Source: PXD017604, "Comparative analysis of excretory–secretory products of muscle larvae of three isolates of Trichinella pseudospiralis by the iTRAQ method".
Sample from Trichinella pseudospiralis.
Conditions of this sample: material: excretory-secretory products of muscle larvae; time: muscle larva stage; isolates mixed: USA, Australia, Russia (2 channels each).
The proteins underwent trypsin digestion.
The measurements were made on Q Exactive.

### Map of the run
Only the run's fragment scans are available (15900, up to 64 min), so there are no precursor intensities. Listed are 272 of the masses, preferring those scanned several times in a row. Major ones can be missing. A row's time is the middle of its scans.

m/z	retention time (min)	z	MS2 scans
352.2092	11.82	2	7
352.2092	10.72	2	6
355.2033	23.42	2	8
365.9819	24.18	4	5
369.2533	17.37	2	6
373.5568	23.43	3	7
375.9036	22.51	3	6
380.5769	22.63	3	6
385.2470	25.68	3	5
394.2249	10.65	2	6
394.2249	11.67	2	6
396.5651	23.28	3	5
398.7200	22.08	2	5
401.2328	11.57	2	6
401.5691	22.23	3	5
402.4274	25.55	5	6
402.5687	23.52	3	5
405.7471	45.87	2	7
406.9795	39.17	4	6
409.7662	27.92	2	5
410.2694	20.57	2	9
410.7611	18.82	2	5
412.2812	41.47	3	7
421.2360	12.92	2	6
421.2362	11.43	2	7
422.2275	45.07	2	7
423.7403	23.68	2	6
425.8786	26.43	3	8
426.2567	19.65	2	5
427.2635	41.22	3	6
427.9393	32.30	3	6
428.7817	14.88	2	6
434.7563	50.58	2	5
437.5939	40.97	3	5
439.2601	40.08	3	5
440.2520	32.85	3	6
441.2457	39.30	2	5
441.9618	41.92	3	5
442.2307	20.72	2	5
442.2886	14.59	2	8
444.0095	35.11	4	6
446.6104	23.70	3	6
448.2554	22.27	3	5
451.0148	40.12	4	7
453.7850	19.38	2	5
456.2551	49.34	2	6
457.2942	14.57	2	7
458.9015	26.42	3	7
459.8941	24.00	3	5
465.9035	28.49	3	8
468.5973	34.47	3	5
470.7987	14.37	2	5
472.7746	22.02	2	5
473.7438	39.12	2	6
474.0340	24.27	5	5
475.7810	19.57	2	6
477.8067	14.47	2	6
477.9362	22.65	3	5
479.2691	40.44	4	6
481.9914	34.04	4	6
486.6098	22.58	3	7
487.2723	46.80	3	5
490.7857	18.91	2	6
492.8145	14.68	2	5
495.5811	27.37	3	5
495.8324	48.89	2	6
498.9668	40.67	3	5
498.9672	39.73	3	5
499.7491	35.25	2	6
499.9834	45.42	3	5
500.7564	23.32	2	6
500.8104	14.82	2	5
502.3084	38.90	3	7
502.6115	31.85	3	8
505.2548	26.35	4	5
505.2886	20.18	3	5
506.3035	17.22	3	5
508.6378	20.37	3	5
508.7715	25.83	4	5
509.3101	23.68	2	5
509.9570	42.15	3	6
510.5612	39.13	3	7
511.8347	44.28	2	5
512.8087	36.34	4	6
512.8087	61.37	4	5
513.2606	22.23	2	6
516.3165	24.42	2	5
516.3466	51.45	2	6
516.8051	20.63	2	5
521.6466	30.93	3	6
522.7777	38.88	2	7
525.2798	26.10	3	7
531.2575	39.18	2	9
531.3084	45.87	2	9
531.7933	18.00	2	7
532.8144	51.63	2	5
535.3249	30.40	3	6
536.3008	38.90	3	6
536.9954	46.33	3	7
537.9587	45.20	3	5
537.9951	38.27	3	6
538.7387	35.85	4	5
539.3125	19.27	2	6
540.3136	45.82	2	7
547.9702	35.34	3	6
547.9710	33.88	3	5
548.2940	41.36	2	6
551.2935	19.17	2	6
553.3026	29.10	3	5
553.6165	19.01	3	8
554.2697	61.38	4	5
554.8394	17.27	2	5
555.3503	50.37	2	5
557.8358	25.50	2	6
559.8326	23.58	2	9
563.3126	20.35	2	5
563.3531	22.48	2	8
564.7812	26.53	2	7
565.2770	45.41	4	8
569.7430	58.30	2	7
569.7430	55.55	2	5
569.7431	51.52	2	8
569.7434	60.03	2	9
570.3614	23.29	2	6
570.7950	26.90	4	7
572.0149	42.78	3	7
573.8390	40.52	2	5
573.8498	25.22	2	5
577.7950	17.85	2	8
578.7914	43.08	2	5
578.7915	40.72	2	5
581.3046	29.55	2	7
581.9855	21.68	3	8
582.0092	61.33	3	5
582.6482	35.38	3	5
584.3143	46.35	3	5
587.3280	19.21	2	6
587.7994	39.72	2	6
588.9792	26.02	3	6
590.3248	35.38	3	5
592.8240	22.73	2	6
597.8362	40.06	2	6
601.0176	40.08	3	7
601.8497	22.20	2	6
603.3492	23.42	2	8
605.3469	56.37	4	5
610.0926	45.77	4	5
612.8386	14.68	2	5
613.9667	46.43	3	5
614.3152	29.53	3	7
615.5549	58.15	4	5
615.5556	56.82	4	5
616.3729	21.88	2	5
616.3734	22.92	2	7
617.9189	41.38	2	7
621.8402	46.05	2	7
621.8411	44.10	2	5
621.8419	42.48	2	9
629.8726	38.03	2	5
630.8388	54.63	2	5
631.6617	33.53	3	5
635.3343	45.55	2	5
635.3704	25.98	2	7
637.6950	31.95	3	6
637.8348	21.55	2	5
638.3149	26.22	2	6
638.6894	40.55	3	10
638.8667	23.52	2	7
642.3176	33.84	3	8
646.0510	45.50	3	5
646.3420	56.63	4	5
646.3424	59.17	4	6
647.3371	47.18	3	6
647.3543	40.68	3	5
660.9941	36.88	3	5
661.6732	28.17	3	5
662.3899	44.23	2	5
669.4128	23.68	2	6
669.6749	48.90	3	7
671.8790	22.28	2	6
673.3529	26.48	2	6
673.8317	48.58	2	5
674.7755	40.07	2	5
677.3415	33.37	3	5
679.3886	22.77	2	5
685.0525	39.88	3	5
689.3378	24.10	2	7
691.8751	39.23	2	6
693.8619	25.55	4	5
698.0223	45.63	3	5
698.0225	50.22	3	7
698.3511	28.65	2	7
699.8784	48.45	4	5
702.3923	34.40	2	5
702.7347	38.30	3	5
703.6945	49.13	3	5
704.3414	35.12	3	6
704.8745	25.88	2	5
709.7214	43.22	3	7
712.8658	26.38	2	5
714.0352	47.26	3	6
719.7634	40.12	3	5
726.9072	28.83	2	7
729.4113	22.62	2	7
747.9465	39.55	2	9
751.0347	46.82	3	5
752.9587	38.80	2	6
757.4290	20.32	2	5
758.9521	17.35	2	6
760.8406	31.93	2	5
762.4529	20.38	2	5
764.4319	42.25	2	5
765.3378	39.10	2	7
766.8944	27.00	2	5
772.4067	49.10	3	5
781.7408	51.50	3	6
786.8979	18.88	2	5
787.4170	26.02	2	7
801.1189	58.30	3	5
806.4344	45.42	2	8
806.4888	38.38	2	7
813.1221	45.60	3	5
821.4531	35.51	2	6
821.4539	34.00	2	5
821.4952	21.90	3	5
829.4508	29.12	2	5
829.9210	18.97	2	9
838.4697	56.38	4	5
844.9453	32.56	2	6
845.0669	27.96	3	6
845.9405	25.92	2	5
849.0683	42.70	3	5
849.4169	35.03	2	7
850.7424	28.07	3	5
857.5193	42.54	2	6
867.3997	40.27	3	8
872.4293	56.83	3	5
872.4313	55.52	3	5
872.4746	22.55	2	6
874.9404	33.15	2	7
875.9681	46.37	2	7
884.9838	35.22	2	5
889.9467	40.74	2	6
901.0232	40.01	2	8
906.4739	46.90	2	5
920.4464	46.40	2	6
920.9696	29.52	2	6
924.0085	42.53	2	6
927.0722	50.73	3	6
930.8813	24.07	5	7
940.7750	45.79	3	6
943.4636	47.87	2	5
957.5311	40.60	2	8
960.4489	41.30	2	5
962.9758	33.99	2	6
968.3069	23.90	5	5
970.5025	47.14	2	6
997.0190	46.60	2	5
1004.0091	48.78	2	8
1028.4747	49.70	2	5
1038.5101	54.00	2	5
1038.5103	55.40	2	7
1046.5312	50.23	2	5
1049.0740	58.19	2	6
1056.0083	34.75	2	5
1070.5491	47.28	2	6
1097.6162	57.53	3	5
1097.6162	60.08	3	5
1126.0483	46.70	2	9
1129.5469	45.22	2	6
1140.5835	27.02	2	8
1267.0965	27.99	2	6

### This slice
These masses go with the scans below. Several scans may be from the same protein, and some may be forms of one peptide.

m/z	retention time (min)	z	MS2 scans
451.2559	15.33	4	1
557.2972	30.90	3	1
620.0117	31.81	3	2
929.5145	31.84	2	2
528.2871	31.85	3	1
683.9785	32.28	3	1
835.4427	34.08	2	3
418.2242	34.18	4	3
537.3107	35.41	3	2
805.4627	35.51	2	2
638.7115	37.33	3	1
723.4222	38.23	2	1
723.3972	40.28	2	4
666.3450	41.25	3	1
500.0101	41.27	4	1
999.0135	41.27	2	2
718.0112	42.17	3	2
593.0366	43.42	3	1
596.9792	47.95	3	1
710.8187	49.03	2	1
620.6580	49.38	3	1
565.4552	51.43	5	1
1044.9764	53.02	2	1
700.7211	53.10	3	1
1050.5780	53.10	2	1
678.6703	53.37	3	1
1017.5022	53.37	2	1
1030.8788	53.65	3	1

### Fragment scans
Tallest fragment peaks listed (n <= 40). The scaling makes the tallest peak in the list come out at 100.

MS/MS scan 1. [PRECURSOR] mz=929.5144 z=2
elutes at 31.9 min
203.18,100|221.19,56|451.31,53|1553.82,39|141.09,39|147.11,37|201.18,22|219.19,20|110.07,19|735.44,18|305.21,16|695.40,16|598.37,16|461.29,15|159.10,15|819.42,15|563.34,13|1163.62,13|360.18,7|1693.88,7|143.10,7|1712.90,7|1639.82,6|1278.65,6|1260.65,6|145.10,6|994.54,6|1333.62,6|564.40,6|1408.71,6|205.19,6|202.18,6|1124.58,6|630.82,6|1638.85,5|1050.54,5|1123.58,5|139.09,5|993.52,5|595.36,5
Matched peaks: y1 +K[iTRAQ8plex] at 451.31, y2 +F at 598.37, y3 +H at 735.44, y5 +EE at 993.52, y6 +G at 1050.54, y7 +L at 1163.62, y8 +D at 1278.65, b3 +FK[iTRAQ8plex]D at 695.40, b6 +LGE at 994.54, b7 +E at 1123.58, b8 +H at 1260.65, b8++ at 630.82, b2-NH3 at 563.34, immonium H at 110.07, b7 M+1 at 1124.58
Rank 1: FK[iTRAQ8plex]DLGEEHFK[iTRAQ8plex] (firm, 99%)

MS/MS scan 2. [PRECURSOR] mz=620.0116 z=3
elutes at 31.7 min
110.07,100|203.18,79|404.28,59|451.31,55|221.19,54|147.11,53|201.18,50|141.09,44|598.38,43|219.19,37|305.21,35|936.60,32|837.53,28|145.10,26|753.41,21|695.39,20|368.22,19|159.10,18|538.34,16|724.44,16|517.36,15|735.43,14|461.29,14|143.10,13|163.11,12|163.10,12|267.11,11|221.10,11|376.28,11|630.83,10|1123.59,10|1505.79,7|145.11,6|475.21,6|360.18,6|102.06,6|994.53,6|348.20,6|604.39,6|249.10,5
Same neutral mass as scan 1, at another charge and at about the same time. The peaks in common include that scan's b3, b6, b7, b8++, y1, y2 and y3.
Matched peaks: y1 +K[iTRAQ8plex] at 451.31, y2 +F at 598.38, y3 +H at 735.43, y3++ at 368.22, b3 +FK[iTRAQ8plex]D at 695.39, b3++ at 348.20, b6 +LGE at 994.53, b7 +E at 1123.59, b8++ +H at 630.83, immonium H at 110.07, cleaved tag at 305.21
Rank 1: FK[iTRAQ8plex]DLGEEHFK[iTRAQ8plex] (firm, 98%)

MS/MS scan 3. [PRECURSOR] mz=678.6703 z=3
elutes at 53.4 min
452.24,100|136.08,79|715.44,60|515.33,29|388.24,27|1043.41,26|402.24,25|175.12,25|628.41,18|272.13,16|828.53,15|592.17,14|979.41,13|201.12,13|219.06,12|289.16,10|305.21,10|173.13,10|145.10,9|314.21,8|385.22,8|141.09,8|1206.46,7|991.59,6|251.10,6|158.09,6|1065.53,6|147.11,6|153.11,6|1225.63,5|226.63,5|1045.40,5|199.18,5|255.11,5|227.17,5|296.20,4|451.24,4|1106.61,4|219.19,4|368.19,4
Matched peaks: y1 +R at 175.12, y2 +N at 289.16, y3 +L at 402.24, y4 +I at 515.33, y5 +L at 628.41, y6 +S at 715.44, y7 +L at 828.53, y8 +Y at 991.59, y9 +D at 1106.61, b1 +[iTRAQ8plex]-M[Oxidation] at 452.24, b6 at 1043.41, b7 +Y at 1206.46, y1-NH3 at 158.09, y2-NH3 at 272.13, y3-NH3 at 385.22, b6-CH4SO at 979.41, internal-LS-CO at 173.13, internal-LI-CO at 199.18, internal-LS at 201.12, internal-LI at 227.17, internal-LSL-H2O at 296.20, internal-LSL at 314.21, internal-PC[Methylthio]TED at 592.17, immonium Y at 136.08
Rank 1: [iTRAQ8plex]-M[Oxidation]PC[Methylthio]TEDYLSLILNR (firm, 99%)

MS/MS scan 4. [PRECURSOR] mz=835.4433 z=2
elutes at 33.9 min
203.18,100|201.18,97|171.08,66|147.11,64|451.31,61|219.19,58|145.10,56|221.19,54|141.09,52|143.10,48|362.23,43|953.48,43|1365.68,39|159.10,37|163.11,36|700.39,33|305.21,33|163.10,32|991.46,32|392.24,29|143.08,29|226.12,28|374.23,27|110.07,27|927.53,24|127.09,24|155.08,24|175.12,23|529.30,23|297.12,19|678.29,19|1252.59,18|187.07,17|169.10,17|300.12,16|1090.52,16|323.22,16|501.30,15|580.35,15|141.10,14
Matched peaks: y1 +K[iTRAQ8plex] at 451.31, y2 +E at 580.35, b1 +[iTRAQ8plex]-S at 392.24, b2 +H at 529.30, b3 +C[Methylthio] at 678.29, b6 +IAE at 991.46, b7 +V at 1090.52, a2 at 501.30, immonium H at 110.07, cleaved tag at 305.21
Rank 1: [iTRAQ8plex]-SHC[Methylthio]IAEVEK[iTRAQ8plex] (firm, 99%)

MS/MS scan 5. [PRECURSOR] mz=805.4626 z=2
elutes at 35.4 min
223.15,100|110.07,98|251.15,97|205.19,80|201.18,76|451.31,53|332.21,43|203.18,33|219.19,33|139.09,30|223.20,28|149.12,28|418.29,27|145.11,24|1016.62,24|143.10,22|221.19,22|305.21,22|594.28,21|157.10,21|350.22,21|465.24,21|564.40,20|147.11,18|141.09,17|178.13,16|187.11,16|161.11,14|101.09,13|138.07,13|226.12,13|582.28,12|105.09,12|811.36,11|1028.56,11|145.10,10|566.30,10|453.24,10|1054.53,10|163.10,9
Matched peaks: y1 +K[iTRAQ8plex] at 451.31, y2 +I at 564.40, y6 at 1016.62, b2 +HL at 251.15, b3 +V at 350.22, b4 +D at 465.24, b5 +E at 594.28, b3-H2O at 332.21, a2 at 223.15, internal-PQ at 226.12, internal-PQNL at 453.24, immonium H at 110.07
Rank 1: HLVDEPQNLIK[iTRAQ8plex] (firm, 99%)

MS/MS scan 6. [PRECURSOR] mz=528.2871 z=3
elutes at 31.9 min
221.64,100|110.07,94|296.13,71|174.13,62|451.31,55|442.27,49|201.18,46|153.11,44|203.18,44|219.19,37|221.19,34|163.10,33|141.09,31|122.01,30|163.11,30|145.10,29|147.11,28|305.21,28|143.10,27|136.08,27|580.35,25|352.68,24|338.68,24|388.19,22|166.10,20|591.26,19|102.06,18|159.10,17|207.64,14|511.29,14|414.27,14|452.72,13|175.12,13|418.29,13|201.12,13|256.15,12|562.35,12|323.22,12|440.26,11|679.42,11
Compared with scan 4, this peptide measures about 87.03 Da lighter. The peaks in common include that scan's y1 and y2. Shifted by that mass: scan 4's b2 to 442.27 (b1 here), b3 to 591.26 (b2 here).
Matched peaks: y1 +K[iTRAQ8plex] at 451.31, y2 +E at 580.35, y3 +V at 679.42, y5++ +AE at 440.26, b1 +[iTRAQ8plex]-H at 442.27, b1++ at 221.64, b2 +C[Methylthio] at 591.26, b2++ at 296.13, b3++ +I at 352.68, b4++ +A at 388.19, b5++ +E at 452.72, y2-H2O at 562.35, a1 at 414.27, immonium E at 102.06, immonium H at 110.07, cleaved tag at 305.21
Rank 1: [iTRAQ8plex]-HC[Methylthio]IAEVEK[iTRAQ8plex] (firm, 99%)

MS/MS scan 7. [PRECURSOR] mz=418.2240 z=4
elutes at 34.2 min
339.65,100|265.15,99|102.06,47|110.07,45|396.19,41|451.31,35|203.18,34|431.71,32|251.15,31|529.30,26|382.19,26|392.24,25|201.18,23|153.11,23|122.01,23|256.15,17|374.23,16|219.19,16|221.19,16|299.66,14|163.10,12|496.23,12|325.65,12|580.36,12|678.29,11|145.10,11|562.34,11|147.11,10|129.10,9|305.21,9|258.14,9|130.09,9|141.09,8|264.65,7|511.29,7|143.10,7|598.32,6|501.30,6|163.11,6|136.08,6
Same neutral mass as scan 4, in a different charge state and at about the same time. The peaks in common include scan 4's b1, b2, b3, y1 and y2.
Matched peaks: y1 +K[iTRAQ8plex] at 451.31, y2 +E at 580.36, b1 +[iTRAQ8plex]-S at 392.24, b2 +H at 529.30, b2++ at 265.15, b3 +C[Methylthio] at 678.29, b3++ at 339.65, b4++ +I at 396.19, b5++ +A at 431.71, b6++ +E at 496.23, y2-H2O at 562.34, b2-H2O at 511.29, b2-H2O++ at 256.15, a2 at 501.30, immonium E at 102.06, immonium H at 110.07
Rank 1: [iTRAQ8plex]-SHC[Methylthio]IAEVEK[iTRAQ8plex] (firm, 99%)

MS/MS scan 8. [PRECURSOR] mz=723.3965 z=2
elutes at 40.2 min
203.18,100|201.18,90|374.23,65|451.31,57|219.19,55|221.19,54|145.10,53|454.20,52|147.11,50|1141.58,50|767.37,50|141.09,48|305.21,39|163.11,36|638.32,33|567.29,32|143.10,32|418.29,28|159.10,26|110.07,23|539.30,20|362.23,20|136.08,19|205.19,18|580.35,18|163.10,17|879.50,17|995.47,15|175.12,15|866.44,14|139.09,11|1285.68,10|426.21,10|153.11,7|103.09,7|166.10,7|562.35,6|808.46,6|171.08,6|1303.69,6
Compared with scan 6, the neutral mass is about 137.06 Da lighter. Shared peaks include scan 6's y1 and y2. Moved by the same mass: that scan's b2 to 454.20 (b1 here).
Matched peaks: y1 +K[iTRAQ8plex] at 451.31, y2 +E at 580.35, y4 +EV at 808.46, y5 +A at 879.50, b1 +[iTRAQ8plex]-C[Methylthio] at 454.20, b2 +I at 567.29, b3 +A at 638.32, b4 +E at 767.37, b5 +V at 866.44, b6 +E at 995.47, y2-H2O at 562.35, a1 at 426.21, a2 at 539.30, cleaved tag at 305.21
Rank 1: [iTRAQ8plex]-C[Methylthio]IAEVEK[iTRAQ8plex] (firm, 99%)

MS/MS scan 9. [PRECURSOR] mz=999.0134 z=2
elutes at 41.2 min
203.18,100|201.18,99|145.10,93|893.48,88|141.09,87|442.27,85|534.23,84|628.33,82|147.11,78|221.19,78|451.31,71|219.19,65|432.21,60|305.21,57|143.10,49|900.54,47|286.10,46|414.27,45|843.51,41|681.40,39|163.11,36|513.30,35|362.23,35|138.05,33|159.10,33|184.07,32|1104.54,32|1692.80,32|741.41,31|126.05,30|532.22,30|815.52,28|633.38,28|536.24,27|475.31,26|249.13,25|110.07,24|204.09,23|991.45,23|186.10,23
Matched peaks: y1 +K[iTRAQ8plex] at 451.31, y3 +TE at 681.40, y5 +PD at 893.48, b1 +[iTRAQ8plex]-H at 442.27, b2 +A at 513.30, b3 +D at 628.33, b4 +I at 741.41, b6 +C[Methylthio]T at 991.45, b7 +L at 1104.54, a1 at 414.27, immonium H at 110.07, cleaved tag at 305.21
Rank 1: [iTRAQ8plex]-HADIC[Methylthio]TLPDTEK[iTRAQ8plex] (firm, 99%)

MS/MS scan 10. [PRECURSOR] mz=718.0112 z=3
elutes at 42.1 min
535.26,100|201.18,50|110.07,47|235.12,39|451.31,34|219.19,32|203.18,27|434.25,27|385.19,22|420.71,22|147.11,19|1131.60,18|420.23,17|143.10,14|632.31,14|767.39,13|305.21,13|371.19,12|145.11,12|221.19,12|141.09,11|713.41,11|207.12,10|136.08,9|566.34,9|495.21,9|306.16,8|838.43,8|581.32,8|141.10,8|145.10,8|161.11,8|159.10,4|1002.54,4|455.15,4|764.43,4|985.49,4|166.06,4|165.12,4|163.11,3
Matched peaks: y1 +K[iTRAQ8plex] at 451.31, y2 +D at 566.34, y3 +F at 713.41, b1 +[iTRAQ8plex]-D at 420.23, b2 +D at 535.26, b3 +P at 632.31, b4++ +H at 385.19, b5++ +A at 420.71, b6++ +C[Methylthio] at 495.21, internal-PH-CO at 207.12, internal-PH at 235.12, internal-PHAC[Methylthio] at 455.15, immonium H at 110.07, immonium Y at 136.08, cleaved tag at 305.21
Rank 1: [iTRAQ8plex]-DDPHAC[Methylthio]YSTVFDK[iTRAQ8plex] (firm, 99%)

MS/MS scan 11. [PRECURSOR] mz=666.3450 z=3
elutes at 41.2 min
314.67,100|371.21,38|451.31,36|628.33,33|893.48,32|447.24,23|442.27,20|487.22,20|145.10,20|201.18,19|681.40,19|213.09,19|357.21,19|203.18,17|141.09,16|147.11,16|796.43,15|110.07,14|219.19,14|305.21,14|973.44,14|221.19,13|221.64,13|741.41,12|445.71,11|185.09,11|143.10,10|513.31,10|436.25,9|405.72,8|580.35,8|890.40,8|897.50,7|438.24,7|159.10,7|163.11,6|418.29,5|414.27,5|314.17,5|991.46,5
Same neutral mass as scan 9, in a different charge state and at about the same time. Recurring here: that scan's b1, b2, b3, b4, b6, y1, y3 and y5.
Matched peaks: y1 +K[iTRAQ8plex] at 451.31, y2 +E at 580.35, y3 +T at 681.40, y4 +D at 796.43, y5 +P at 893.48, y5++ at 447.24, b1 +[iTRAQ8plex]-H at 442.27, b1++ at 221.64, b2 +A at 513.31, b3 +D at 628.33, b3++ at 314.67, b4 +I at 741.41, b4++ at 371.21, b5 +C[Methylthio] at 890.40, b5++ at 445.71, b6 +T at 991.46, y5-H2O++ at 438.24, b6-H2O at 973.44, b6-H2O++ at 487.22, a1 at 414.27, immonium H at 110.07
Rank 1: [iTRAQ8plex]-HADIC[Methylthio]TLPDTEK[iTRAQ8plex] (firm, 99%)

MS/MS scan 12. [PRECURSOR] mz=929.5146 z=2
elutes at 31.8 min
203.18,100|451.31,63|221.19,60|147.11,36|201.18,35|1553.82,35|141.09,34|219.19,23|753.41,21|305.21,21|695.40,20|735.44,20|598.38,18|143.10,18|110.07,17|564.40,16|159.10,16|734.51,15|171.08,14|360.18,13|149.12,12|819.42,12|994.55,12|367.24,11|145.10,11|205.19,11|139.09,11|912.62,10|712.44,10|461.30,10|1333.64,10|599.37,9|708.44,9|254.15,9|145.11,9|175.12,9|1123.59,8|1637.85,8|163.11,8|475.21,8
The same precursor as scan 1 and at about the same time. Recurring here: that scan's b3, b6, b7, y1, y2 and y3.
Matched peaks: y1 +K[iTRAQ8plex] at 451.31, y2 +F at 598.38, y3 +H at 735.44, b3 +FK[iTRAQ8plex]D at 695.40, b6 +LGE at 994.55, b7 +E at 1123.59, immonium H at 110.07, cleaved tag at 305.21
Rank 1: FK[iTRAQ8plex]DLGEEHFK[iTRAQ8plex] (firm, 99%)

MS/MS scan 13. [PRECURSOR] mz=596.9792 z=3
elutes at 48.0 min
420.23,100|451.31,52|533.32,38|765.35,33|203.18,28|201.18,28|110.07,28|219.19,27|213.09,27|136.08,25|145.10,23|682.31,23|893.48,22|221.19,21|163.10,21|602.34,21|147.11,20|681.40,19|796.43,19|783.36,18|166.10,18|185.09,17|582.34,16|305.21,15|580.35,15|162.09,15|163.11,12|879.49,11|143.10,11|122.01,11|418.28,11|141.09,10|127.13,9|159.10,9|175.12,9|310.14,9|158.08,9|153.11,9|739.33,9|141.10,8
Compared with scan 9, this peptide measures about 208.10 Da lighter. Shared peaks include that scan's y1, y3 and y5. Shifted by that mass: scan 9's b3 to 420.23 (b1 here), b4 to 533.32 (b2 here), b6 to 783.36 (b4 here).
Matched peaks: y1 +K[iTRAQ8plex] at 451.31, y2 +E at 580.35, y3 +T at 681.40, y4 +D at 796.43, y5 +P at 893.48, b1 +[iTRAQ8plex]-D at 420.23, b2 +I at 533.32, b3 +C[Methylthio] at 682.31, b4 +T at 783.36, b4-H2O at 765.35, internal-PD-CO at 185.09, internal-PD at 213.09, cleaved tag at 305.21
Rank 1: [iTRAQ8plex]-DIC[Methylthio]TLPDTEK[iTRAQ8plex] (firm, 99%)

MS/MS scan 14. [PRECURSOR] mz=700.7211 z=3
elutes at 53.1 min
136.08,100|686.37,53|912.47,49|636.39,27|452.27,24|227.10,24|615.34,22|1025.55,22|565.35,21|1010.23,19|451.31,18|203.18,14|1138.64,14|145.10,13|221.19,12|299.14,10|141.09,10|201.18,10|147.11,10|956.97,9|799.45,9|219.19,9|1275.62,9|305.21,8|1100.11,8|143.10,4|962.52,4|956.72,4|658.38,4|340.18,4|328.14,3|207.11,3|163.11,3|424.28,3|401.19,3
Matched peaks: y1 +K[iTRAQ8plex] at 451.31, y2 +N at 565.35, y3 +A at 636.39, y4 +Y at 799.45, y5 +Y at 962.52, b1 +[iTRAQ8plex]-F at 452.27, b2 +Y at 615.34, b3 +A at 686.37, b5 +PE at 912.47, b6 +L at 1025.55, b7 +L at 1138.64, a1 at 424.28, a3 at 658.38, internal-PE at 227.10, internal-PEL at 340.18, immonium Y at 136.08
Rank 1: [iTRAQ8plex]-FYAPELLYYANK[iTRAQ8plex] (firm, 99%)

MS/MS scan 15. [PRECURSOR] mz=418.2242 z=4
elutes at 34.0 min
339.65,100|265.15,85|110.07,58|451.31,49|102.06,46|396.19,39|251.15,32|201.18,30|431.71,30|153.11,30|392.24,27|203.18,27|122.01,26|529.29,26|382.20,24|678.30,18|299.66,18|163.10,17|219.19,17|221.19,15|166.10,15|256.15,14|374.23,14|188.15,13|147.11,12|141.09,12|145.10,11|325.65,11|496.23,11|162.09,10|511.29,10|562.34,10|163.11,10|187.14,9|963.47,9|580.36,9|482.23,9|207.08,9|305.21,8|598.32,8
The same precursor as scan 7 and at about the same time. Recurring here: scan 7's b2++, b3, b3++, b4++, b5++, b6++, y1 and y2.
Matched peaks: y1 +K[iTRAQ8plex] at 451.31, y2 +E at 580.36, b1 +[iTRAQ8plex]-S at 392.24, b2 +H at 529.29, b2++ at 265.15, b3 +C[Methylthio] at 678.30, b3++ at 339.65, b4++ +I at 396.19, b5++ +A at 431.71, b6++ +E at 496.23, y2-H2O at 562.34, b2-H2O at 511.29, b2-H2O++ at 256.15, immonium E at 102.06, immonium H at 110.07, cleaved tag at 305.21
Rank 1: [iTRAQ8plex]-SHC[Methylthio]IAEVEK[iTRAQ8plex] (firm, 99%)

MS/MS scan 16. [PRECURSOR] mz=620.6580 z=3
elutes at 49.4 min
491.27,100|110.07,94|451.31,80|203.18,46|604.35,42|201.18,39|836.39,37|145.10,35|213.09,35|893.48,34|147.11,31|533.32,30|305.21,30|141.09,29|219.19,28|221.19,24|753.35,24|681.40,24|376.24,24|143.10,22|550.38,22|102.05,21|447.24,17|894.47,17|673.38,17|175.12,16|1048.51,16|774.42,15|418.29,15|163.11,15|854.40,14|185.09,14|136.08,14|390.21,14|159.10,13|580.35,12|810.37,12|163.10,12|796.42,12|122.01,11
Relative to scan 13, the neutral mass is about 71.04 Da heavier. Recurring here: that scan's y1, y2, y3, y4 and y5. Shifted by that mass: that scan's b1 to 491.27 (b2 here), b2 to 604.35 (b3 here), b3 to 753.35 (b4 here), b4 to 854.40 (b5 here).
Matched peaks: y1 +K[iTRAQ8plex] at 451.31, y2 +E at 580.35, y3 +T at 681.40, y4 +D at 796.42, y5 +P at 893.48, y5++ at 447.24, b1 +[iTRAQ8plex]-A at 376.24, b2 +D at 491.27, b3 +I at 604.35, b4 +C[Methylthio] at 753.35, b5 +T at 854.40, y4-NH3++ at 390.21, b5-H2O at 836.39, immonium E at 102.05
Rank 1: [iTRAQ8plex]-ADIC[Methylthio]TLPDTEK[iTRAQ8plex] (firm, 99%)

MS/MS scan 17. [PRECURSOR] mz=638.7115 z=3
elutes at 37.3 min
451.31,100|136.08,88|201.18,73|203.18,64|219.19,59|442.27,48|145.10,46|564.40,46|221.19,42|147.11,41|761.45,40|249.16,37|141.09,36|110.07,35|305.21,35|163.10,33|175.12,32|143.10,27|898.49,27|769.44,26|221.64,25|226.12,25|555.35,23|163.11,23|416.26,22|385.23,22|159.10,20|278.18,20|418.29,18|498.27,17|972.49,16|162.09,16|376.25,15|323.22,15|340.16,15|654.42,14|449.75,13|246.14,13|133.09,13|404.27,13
Relative to scan 5, the neutral mass is about 304.20 Da heavier. The peaks in common include that scan's y1 and y2. Shifted by that mass: that scan's b2 to 555.35, b3 to 654.42, b4 to 769.44, b5 to 898.49.
Matched peaks: y1 +K[iTRAQ8plex] at 451.31, y2 +I at 564.40, b1 +[iTRAQ8plex]-H at 442.27, b1++ at 221.64, b2 +L at 555.35, b2++ at 278.18, b3 +V at 654.42, b4 +D at 769.44, b4++ at 385.23, b5 +E at 898.49, b5++ at 449.75, b6++ +P at 498.27, immonium H at 110.07, cleaved tag at 305.21
Rank 1: [iTRAQ8plex]-HLVDEPQNLIK[iTRAQ8plex] (firm, 99%)

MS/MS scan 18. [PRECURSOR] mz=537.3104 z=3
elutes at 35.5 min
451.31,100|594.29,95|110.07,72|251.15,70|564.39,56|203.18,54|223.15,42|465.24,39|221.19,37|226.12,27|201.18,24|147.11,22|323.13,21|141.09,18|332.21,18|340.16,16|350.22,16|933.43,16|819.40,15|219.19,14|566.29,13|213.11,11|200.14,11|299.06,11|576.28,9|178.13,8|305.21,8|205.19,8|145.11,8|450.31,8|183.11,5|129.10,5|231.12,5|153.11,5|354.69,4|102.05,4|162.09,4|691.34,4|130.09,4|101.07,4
The same neutral mass as scan 5, at another charge and at about the same time. Shared peaks include scan 5's b2, b3, b4, b5, y1 and y2.
Matched peaks: y1 +K[iTRAQ8plex] at 451.31, y2 +I at 564.39, b2 +HL at 251.15, b3 +V at 350.22, b4 +D at 465.24, b5 +E at 594.29, b6 +P at 691.34, b7 +Q at 819.40, b8 +N at 933.43, b3-H2O at 332.21, b5-H2O at 576.28, a2 at 223.15, a5 at 566.29, internal-PQ at 226.12, internal-PQN at 340.16, immonium Q at 101.07, immonium E at 102.05, immonium H at 110.07, cleaved tag at 305.21
Rank 1: HLVDEPQNLIK[iTRAQ8plex] (firm, 99%)

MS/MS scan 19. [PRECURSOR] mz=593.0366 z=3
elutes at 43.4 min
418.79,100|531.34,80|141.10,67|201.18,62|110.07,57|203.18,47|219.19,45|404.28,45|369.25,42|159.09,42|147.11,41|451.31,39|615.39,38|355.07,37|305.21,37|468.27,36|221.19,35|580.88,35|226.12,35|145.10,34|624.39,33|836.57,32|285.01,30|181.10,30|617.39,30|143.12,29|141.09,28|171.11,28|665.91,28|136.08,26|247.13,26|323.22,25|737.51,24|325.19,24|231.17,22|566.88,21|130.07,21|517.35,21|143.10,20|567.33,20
Matched peaks: y2 +LV at 231.17, b1 +[iTRAQ8plex]-K[iTRAQ8plex] at 737.51, b1++ at 369.25, b2 +V at 836.57, b2++ at 418.79, b4++ +PQ at 531.34, b5++ +V at 580.88, b6++ +S at 624.39, b6-H2O++ at 615.39, b7-H2O++ at 665.91, internal-VPQ at 325.19, cleaved tag at 305.21
Rank 1: [iTRAQ8plex]-K[iTRAQ8plex]VPQVSTPTLV (firm, 99%)

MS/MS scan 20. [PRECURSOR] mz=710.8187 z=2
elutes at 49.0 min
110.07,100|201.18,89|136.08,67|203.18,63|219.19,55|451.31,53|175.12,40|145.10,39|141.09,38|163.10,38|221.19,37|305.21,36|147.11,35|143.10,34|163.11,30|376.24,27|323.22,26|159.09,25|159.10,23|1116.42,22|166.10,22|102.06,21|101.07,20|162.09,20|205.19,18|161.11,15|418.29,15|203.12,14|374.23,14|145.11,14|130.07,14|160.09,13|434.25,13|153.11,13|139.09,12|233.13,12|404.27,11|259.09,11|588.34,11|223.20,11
Matched peaks: y1 +R at 175.12, y5 at 588.34, immonium E at 102.06
Rank 1: [iTRAQ8plex]-C[Methylthio]C[Methylthio]TESLVNR (good, 90%)

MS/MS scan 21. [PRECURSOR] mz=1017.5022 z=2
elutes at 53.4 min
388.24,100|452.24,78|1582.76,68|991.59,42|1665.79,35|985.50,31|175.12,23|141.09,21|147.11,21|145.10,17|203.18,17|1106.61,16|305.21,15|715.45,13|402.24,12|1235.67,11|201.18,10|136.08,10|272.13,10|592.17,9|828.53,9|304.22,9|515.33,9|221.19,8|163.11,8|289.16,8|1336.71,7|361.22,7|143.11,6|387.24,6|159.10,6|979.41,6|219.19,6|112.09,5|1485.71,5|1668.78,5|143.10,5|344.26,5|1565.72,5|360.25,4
The same neutral mass as scan 3, at another charge and at about the same time. Recurring here: scan 3's y1, y2, y3, y4, y6, y7, y8 and y9.
Matched peaks: y1 +R at 175.12, y2 +N at 289.16, y3 +L at 402.24, y4 +I at 515.33, y6 +SL at 715.45, y7 +L at 828.53, y8 +Y at 991.59, y9 +D at 1106.61, y11 +TE at 1336.71, y12 +C[Methylthio] at 1485.71, y13 +P at 1582.76, b1 +[iTRAQ8plex]-M[Oxidation] at 452.24, y2-NH3 at 272.13, y13-NH3 at 1565.72, b6-CH4SO at 979.41, parent-CH4SO++ at 985.50, internal-PC[Methylthio]TED at 592.17, immonium R-NH3 at 112.09, immonium Y at 136.08
Rank 1: [iTRAQ8plex]-M[Oxidation]PC[Methylthio]TEDYLSLILNR (firm, 99%)

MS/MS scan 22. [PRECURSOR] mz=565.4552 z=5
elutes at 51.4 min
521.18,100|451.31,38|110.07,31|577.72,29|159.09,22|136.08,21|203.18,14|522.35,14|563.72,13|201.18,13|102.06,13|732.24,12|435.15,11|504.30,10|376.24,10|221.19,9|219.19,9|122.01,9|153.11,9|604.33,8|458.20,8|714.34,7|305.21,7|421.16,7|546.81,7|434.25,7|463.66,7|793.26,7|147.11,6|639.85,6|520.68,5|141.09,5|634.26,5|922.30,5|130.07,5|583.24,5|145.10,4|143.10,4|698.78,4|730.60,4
Matched peaks: y1 +K[iTRAQ8plex] at 451.31, y2 +A at 522.35, y7++ at 546.81, y8++ +D at 604.33, y9++ +A at 639.85, y10++ +C[Methylthio] at 714.34, b1 +[iTRAQ8plex]-E at 434.25, b2 +C[Methylthio] at 583.24, b3 +C[Methylthio] at 732.24, b4++ +H at 435.15, b5++ +G at 463.66, b6++ +D at 521.18, b7++ +L at 577.72, b8++ +L at 634.26, b9++ +E at 698.78, internal-ADDR at 458.20, immonium E at 102.06, immonium H at 110.07
Rank 1: [iTRAQ8plex]-EC[Methylthio]C[Methylthio]HGDLLEC[Methylthio]ADDRADLAK[iTRAQ8plex] (firm, 99%)

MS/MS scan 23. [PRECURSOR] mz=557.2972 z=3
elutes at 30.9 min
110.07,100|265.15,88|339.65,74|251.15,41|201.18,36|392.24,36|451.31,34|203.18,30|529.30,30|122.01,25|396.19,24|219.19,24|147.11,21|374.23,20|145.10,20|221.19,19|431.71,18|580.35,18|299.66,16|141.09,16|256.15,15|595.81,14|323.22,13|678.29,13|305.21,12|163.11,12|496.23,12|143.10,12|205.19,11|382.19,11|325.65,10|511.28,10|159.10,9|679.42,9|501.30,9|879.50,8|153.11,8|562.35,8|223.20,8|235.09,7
The same neutral mass as scan 15, in a different charge state, but 3 min earlier. The peaks in common include that scan's b2++, b3, b3++, b4++, b5++, b6++, y1 and y2.
Matched peaks: y1 +K[iTRAQ8plex] at 451.31, y2 +E at 580.35, y3 +V at 679.42, y5 +AE at 879.50, b1 +[iTRAQ8plex]-S at 392.24, b2 +H at 529.30, b2++ at 265.15, b3 +C[Methylthio] at 678.29, b3++ at 339.65, b4++ +I at 396.19, b5++ +A at 431.71, b6++ +E at 496.23, y2-H2O at 562.35, b2-H2O at 511.28, b2-H2O++ at 256.15, a2 at 501.30, immonium H at 110.07, cleaved tag at 305.21
Rank 1: [iTRAQ8plex]-SHC[Methylthio]IAEVEK[iTRAQ8plex] (firm, 99%)

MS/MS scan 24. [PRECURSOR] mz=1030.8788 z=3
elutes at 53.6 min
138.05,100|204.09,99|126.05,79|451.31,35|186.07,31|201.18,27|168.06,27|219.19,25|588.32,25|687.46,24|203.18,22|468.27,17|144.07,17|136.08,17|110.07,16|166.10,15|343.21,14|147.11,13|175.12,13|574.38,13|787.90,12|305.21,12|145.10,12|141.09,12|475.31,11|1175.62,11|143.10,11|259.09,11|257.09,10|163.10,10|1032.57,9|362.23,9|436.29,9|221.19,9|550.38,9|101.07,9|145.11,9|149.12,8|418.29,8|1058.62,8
Matched peaks: y1 +K[iTRAQ8plex] at 451.31, y2 +V at 550.38, y7 at 1175.62, y7++ at 588.32, b1 +[iTRAQ8plex]-G at 362.23, b2 +L at 475.31, b3 +V at 574.38, b4 +L at 687.46, immonium Q at 101.07, immonium H at 110.07, immonium Y at 136.08, cleaved tag at 305.21
Rank 1: [iTRAQ8plex]-GLVLIAFSQYLQQC[Methylthio]PFDEHVK[iTRAQ8plex] via the M+1 peak (speculative, 35%) or [iTRAQ8plex]-GLVLIAFSQYLQ[Deamidated]QC[Methylthio]PFDEHVK[iTRAQ8plex] (speculative, 20%) or [iTRAQ8plex]-GLVLIAFSQ[Deamidated]YLQQC[Methylthio]PFDEHVK[iTRAQ8plex] (speculative, 15%) or [iTRAQ8plex]-GLVLIAFSQYLQQ[Deamidated]C[Methylthio]PFDEHVK[iTRAQ8plex] (speculative, 15%)

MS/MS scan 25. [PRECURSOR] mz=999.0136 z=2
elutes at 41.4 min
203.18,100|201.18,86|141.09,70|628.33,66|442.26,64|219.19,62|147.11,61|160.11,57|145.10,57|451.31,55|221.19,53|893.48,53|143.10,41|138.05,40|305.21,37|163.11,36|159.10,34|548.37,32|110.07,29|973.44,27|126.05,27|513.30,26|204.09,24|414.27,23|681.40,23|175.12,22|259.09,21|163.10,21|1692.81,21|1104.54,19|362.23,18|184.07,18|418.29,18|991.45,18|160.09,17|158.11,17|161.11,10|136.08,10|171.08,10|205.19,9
The same precursor as scan 9 and at about the same time. Recurring here: scan 9's b1, b2, b3, b6, b7, y1, y3 and y5.
Matched peaks: y1 +K[iTRAQ8plex] at 451.31, y3 +TE at 681.40, y5 +PD at 893.48, b1 +[iTRAQ8plex]-H at 442.26, b2 +A at 513.30, b3 +D at 628.33, b6 +IC[Methylthio]T at 991.45, b7 +L at 1104.54, b6-H2O at 973.44, a1 at 414.27, immonium H at 110.07, cleaved tag at 305.21
Rank 1: [iTRAQ8plex]-HADIC[Methylthio]TLPDTEK[iTRAQ8plex] (firm, 99%)

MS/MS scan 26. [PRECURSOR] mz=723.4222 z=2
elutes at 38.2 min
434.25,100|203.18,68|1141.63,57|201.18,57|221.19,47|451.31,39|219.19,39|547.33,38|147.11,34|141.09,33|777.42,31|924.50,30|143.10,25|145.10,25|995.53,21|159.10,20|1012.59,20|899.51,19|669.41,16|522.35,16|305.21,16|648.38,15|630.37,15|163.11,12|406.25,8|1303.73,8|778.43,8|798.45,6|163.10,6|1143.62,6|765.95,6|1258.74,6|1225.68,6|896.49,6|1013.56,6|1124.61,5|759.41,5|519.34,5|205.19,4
Matched peaks: y1 +K[iTRAQ8plex] at 451.31, y2 +A at 522.35, y3 +F at 669.41, y4 +E at 798.45, y5 +T at 899.51, y6 +L at 1012.59, b1 +[iTRAQ8plex]-E at 434.25, b2 +L at 547.33, b3 +T at 648.38, b4 +E at 777.42, b5 +F at 924.50, b6 +A at 995.53, b3-H2O at 630.37, b4-H2O at 759.41, a1 at 406.25, a2 at 519.34, a5 at 896.49, cleaved tag at 305.21
Rank 1: [iTRAQ8plex]-ELTEFAK[iTRAQ8plex] (firm, 99%)

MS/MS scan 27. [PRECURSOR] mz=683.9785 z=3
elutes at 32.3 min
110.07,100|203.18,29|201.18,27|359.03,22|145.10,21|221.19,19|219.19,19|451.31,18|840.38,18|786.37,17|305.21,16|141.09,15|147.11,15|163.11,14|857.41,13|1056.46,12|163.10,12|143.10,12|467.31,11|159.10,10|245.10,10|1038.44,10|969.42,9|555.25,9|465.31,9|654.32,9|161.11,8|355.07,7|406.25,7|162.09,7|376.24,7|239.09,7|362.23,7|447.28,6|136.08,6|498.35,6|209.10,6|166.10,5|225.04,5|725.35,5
Matched peaks: y1 +K[iTRAQ8plex] at 451.31, y4 +GC[Methylthio]E at 786.37, y5 +A at 857.41, b1 +[iTRAQ8plex]-T at 406.25, b2 +C[Methylthio] at 555.25, b3 +V at 654.32, b4 +A at 725.35, b5 +D at 840.38, b6 +E at 969.42, b7 +S at 1056.46, b7-H2O at 1038.44, internal-HA at 209.10, immonium H at 110.07, cleaved tag at 305.21
Rank 1: [iTRAQ8plex]-TC[Methylthio]VADESHAGC[Methylthio]EK[iTRAQ8plex] (firm, 99%)

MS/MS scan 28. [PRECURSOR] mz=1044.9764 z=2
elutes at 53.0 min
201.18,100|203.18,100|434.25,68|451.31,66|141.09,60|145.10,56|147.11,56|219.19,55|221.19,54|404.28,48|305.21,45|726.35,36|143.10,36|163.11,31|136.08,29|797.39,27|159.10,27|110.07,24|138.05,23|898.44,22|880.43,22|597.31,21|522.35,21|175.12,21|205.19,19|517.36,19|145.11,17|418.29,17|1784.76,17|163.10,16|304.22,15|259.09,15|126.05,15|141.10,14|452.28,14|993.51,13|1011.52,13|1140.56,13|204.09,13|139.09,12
Matched peaks: y1 +K[iTRAQ8plex] at 451.31, y2 +A at 522.35, b1 +[iTRAQ8plex]-E at 434.25, b2 +Y at 597.31, b3 +E at 726.35, b4 +A at 797.39, b5 +T at 898.44, b6 +L at 1011.52, b7 +E at 1140.56, b5-H2O at 880.43, b6-H2O at 993.51, immonium Y at 136.08, cleaved tag at 305.21
Rank 1: [iTRAQ8plex]-EYEATLEEC[Methylthio]C[Methylthio]AK[iTRAQ8plex] (firm, 99%)

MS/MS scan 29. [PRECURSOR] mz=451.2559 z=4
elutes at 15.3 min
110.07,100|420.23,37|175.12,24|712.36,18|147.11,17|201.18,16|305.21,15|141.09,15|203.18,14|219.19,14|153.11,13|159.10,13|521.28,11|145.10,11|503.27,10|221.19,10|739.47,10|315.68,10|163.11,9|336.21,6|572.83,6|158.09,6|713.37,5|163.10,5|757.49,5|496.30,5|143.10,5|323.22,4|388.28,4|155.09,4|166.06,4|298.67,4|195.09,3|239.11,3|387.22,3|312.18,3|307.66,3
Matched peaks: y1 +R at 175.12, y2 +H at 312.18, y4 +IA at 496.30, y6 +SE at 712.36, y7++ +K[iTRAQ8plex] at 572.83, b1 +[iTRAQ8plex]-D at 420.23, b2 +T at 521.28, y1-NH3 at 158.09, b2-H2O at 503.27, immonium H at 110.07, cleaved tag at 305.21
Rank 1: [iTRAQ8plex]-DTHK[iTRAQ8plex]SEIAHR (firm, 99%)

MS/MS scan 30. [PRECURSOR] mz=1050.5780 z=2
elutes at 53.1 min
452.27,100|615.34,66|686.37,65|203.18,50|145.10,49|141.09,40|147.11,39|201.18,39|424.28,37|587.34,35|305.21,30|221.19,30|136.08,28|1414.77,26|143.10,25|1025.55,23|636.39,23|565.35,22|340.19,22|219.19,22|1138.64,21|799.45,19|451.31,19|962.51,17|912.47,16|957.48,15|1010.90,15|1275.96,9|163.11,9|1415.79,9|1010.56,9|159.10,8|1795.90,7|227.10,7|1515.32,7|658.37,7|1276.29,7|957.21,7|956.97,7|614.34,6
The same neutral mass as scan 14, in a different charge state and at about the same time. Recurring here: that scan's b5, b6, b7, y1, y2, y3, y4 and y5.
Matched peaks: y1 +K[iTRAQ8plex] at 451.31, y2 +N at 565.35, y3 +A at 636.39, y4 +Y at 799.45, y5 +Y at 962.51, y9 at 1414.77, b1 +[iTRAQ8plex]-F at 452.27, b2 +Y at 615.34, b3 +A at 686.37, b5 +PE at 912.47, b6 +L at 1025.55, b7 +L at 1138.64, a1 at 424.28, a2 at 587.34, a3 at 658.37, internal-PE at 227.10, internal-PEL at 340.19, immonium Y at 136.08
Rank 1: [iTRAQ8plex]-FYAPELLYYANK[iTRAQ8plex] (firm, 99%)

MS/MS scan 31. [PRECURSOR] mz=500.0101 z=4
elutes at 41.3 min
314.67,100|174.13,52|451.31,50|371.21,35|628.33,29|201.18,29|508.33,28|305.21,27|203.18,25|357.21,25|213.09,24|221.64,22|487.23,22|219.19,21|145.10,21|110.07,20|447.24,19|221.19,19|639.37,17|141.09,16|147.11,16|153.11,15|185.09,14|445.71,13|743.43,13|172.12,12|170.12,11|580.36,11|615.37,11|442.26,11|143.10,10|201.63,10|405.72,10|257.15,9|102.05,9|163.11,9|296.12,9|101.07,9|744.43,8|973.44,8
Same neutral mass as scan 9, at another charge and at about the same time. The peaks in common include that scan's b1, b3 and y1.
Matched peaks: y1 +K[iTRAQ8plex] at 451.31, y2 +E at 580.36, y5++ +PDT at 447.24, b1 +[iTRAQ8plex]-H at 442.26, b1++ at 221.64, b2++ +A at 257.15, b3 +D at 628.33, b3++ at 314.67, b4++ +I at 371.21, b5++ +C[Methylthio] at 445.71, b6-H2O at 973.44, b6-H2O++ at 487.23, internal-PD-CO at 185.09, internal-PD at 213.09, immonium E at 102.05, immonium H at 110.07, cleaved tag at 305.21
Rank 1: [iTRAQ8plex]-HADIC[Methylthio]TLPDTEK[iTRAQ8plex] (firm, 99%)

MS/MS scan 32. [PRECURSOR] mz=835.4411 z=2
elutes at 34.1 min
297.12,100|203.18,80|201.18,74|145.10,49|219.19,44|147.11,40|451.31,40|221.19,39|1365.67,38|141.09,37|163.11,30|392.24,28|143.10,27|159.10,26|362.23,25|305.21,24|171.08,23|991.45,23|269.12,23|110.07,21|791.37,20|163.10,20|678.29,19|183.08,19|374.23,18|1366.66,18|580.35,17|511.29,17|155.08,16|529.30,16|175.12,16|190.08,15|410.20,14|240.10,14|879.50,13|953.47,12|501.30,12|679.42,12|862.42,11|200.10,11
The same neutral mass as scan 15, in a different charge state and at about the same time. The peaks in common include scan 15's b1, b2, b3, y1 and y2.
Matched peaks: y1 +K[iTRAQ8plex] at 451.31, y2 +E at 580.35, y3 +V at 679.42, y5 +AE at 879.50, b1 +[iTRAQ8plex]-S at 392.24, b2 +H at 529.30, b3 +C[Methylthio] at 678.29, b4 +I at 791.37, b5 +A at 862.42, b6 +E at 991.45, b2-H2O at 511.29, a2 at 501.30, immonium H at 110.07, cleaved tag at 305.21
Rank 1: [iTRAQ8plex]-SHC[Methylthio]IAEVEK[iTRAQ8plex] (firm, 99%)

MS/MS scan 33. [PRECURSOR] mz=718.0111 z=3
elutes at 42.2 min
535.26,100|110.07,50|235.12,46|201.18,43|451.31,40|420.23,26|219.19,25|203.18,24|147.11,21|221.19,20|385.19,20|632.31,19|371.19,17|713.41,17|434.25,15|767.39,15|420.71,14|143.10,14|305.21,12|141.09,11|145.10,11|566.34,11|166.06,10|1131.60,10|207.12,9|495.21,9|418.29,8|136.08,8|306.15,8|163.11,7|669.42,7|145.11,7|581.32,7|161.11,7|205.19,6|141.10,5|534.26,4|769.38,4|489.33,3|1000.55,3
Same precursor as scan 10 and at about the same time. Recurring here: that scan's b2, b3, b4++, b5++, b6++, y1, y2 and y3.
Matched peaks: y1 +K[iTRAQ8plex] at 451.31, y2 +D at 566.34, y3 +F at 713.41, y6 +STV at 1000.55, b1 +[iTRAQ8plex]-D at 420.23, b2 +D at 535.26, b3 +P at 632.31, b4 +H at 769.38, b4++ at 385.19, b5++ +A at 420.71, b6++ +C[Methylthio] at 495.21, internal-PH-CO at 207.12, internal-PH at 235.12, internal-PHA at 306.15, immonium H at 110.07, immonium Y at 136.08, cleaved tag at 305.21
Rank 1: [iTRAQ8plex]-DDPHAC[Methylthio]YSTVFDK[iTRAQ8plex] (firm, 99%)

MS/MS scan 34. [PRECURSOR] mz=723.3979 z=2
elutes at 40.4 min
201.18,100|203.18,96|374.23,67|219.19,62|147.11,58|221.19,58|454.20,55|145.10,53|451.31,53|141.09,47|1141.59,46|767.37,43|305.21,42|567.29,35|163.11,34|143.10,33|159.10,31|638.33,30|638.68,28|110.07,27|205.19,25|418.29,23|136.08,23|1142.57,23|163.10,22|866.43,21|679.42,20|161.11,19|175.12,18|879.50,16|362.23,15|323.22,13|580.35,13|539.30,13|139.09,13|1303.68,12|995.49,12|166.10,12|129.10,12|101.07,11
The same precursor as scan 8 and at about the same time. The peaks in common include that scan's b2, b3, b4, b5, b6, y1, y2 and y5.
Matched peaks: y1 +K[iTRAQ8plex] at 451.31, y2 +E at 580.35, y3 +V at 679.42, y5 +AE at 879.50, b1 +[iTRAQ8plex]-C[Methylthio] at 454.20, b2 +I at 567.29, b3 +A at 638.33, b4 +E at 767.37, b5 +V at 866.43, b6 +E at 995.49, a2 at 539.30, cleaved tag at 305.21
Rank 1: [iTRAQ8plex]-C[Methylthio]IAEVEK[iTRAQ8plex] (firm, 99%)

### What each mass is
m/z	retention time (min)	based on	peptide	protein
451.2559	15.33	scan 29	[iTRAQ8plex]-DTHK[iTRAQ8plex]SEIAHR	ALB of Bos taurus, a contaminant
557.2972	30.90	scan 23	[iTRAQ8plex]-SHC[Methylthio]IAEVEK[iTRAQ8plex]	ALB of Bos taurus, a contaminant
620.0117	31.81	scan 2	FK[iTRAQ8plex]DLGEEHFK[iTRAQ8plex]	ALB of Bos taurus, a contaminant
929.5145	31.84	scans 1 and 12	FK[iTRAQ8plex]DLGEEHFK[iTRAQ8plex]	ALB of Bos taurus, a contaminant
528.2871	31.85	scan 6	[iTRAQ8plex]-HC[Methylthio]IAEVEK[iTRAQ8plex]	ALB of Bos taurus, a contaminant
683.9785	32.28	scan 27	[iTRAQ8plex]-TC[Methylthio]VADESHAGC[Methylthio]EK[iTRAQ8plex]	ALB of Bos taurus, a contaminant
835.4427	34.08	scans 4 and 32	[iTRAQ8plex]-SHC[Methylthio]IAEVEK[iTRAQ8plex]	ALB of Bos taurus, a contaminant
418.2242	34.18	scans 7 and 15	[iTRAQ8plex]-SHC[Methylthio]IAEVEK[iTRAQ8plex]	ALB of Bos taurus, a contaminant
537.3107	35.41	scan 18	HLVDEPQNLIK[iTRAQ8plex]	ALB of Bos taurus, a contaminant
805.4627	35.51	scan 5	HLVDEPQNLIK[iTRAQ8plex]	ALB of Bos taurus, a contaminant
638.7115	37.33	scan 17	[iTRAQ8plex]-HLVDEPQNLIK[iTRAQ8plex]	ALB of Bos taurus, a contaminant
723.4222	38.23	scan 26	[iTRAQ8plex]-ELTEFAK[iTRAQ8plex]	ALB of Bos taurus, a contaminant
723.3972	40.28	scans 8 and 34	[iTRAQ8plex]-C[Methylthio]IAEVEK[iTRAQ8plex]	ALB of Bos taurus, a contaminant
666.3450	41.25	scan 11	[iTRAQ8plex]-HADIC[Methylthio]TLPDTEK[iTRAQ8plex]	ALB of Bos taurus, a contaminant
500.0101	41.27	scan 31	[iTRAQ8plex]-HADIC[Methylthio]TLPDTEK[iTRAQ8plex]	ALB of Bos taurus, a contaminant
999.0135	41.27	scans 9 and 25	[iTRAQ8plex]-HADIC[Methylthio]TLPDTEK[iTRAQ8plex]	ALB of Bos taurus, a contaminant
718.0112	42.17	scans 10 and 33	[iTRAQ8plex]-DDPHAC[Methylthio]YSTVFDK[iTRAQ8plex]	ALB of Bos taurus, a contaminant
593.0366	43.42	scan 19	[iTRAQ8plex]-K[iTRAQ8plex]VPQVSTPTLV	ALB of Bos taurus, a contaminant
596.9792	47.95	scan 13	[iTRAQ8plex]-DIC[Methylthio]TLPDTEK[iTRAQ8plex]	ALB of Bos taurus, a contaminant
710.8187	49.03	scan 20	[iTRAQ8plex]-C[Methylthio]C[Methylthio]TESLVNR	ALB of Bos taurus, a contaminant
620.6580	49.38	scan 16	[iTRAQ8plex]-ADIC[Methylthio]TLPDTEK[iTRAQ8plex]	ALB of Bos taurus, a contaminant
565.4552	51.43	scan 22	[iTRAQ8plex]-EC[Methylthio]C[Methylthio]HGDLLEC[Methylthio]ADDRADLAK[iTRAQ8plex]	ALB of Bos taurus, a contaminant
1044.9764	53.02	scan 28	[iTRAQ8plex]-EYEATLEEC[Methylthio]C[Methylthio]AK[iTRAQ8plex]	ALB of Bos taurus, a contaminant
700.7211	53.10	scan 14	[iTRAQ8plex]-FYAPELLYYANK[iTRAQ8plex]	ALB of Bos taurus, a contaminant
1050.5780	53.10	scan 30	[iTRAQ8plex]-FYAPELLYYANK[iTRAQ8plex]	ALB of Bos taurus, a contaminant
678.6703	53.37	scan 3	[iTRAQ8plex]-M[Oxidation]PC[Methylthio]TEDYLSLILNR	ALB of Bos taurus, a contaminant
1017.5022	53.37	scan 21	[iTRAQ8plex]-M[Oxidation]PC[Methylthio]TEDYLSLILNR	ALB of Bos taurus, a contaminant
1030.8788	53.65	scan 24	[iTRAQ8plex]-GLVLIAFSQYLQQC[Methylthio]PFDEHVK[iTRAQ8plex] via the M+1 peak (uncertain)	ALB of Bos taurus, a contaminant

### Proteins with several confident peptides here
- Scans 1, 2, 3, 4, 5, 6, 7, 8, 9, 10, 11, 12, 13, 14, 15, 16, 17, 18, 19, 20, 21, 22, 23, 24, 25, 26, 27, 28, 29, 30, 31, 32, 33 and 34: 19 peptides of Albumin (ALB, P02769, Bos taurus), a common contaminant. These scans cover residues 25-65, 69-88, 172-183, 267-285, 310-318, 375-399, 402-412, 437-447, 469-482, 499-507 and 533-544 of its 607 residues.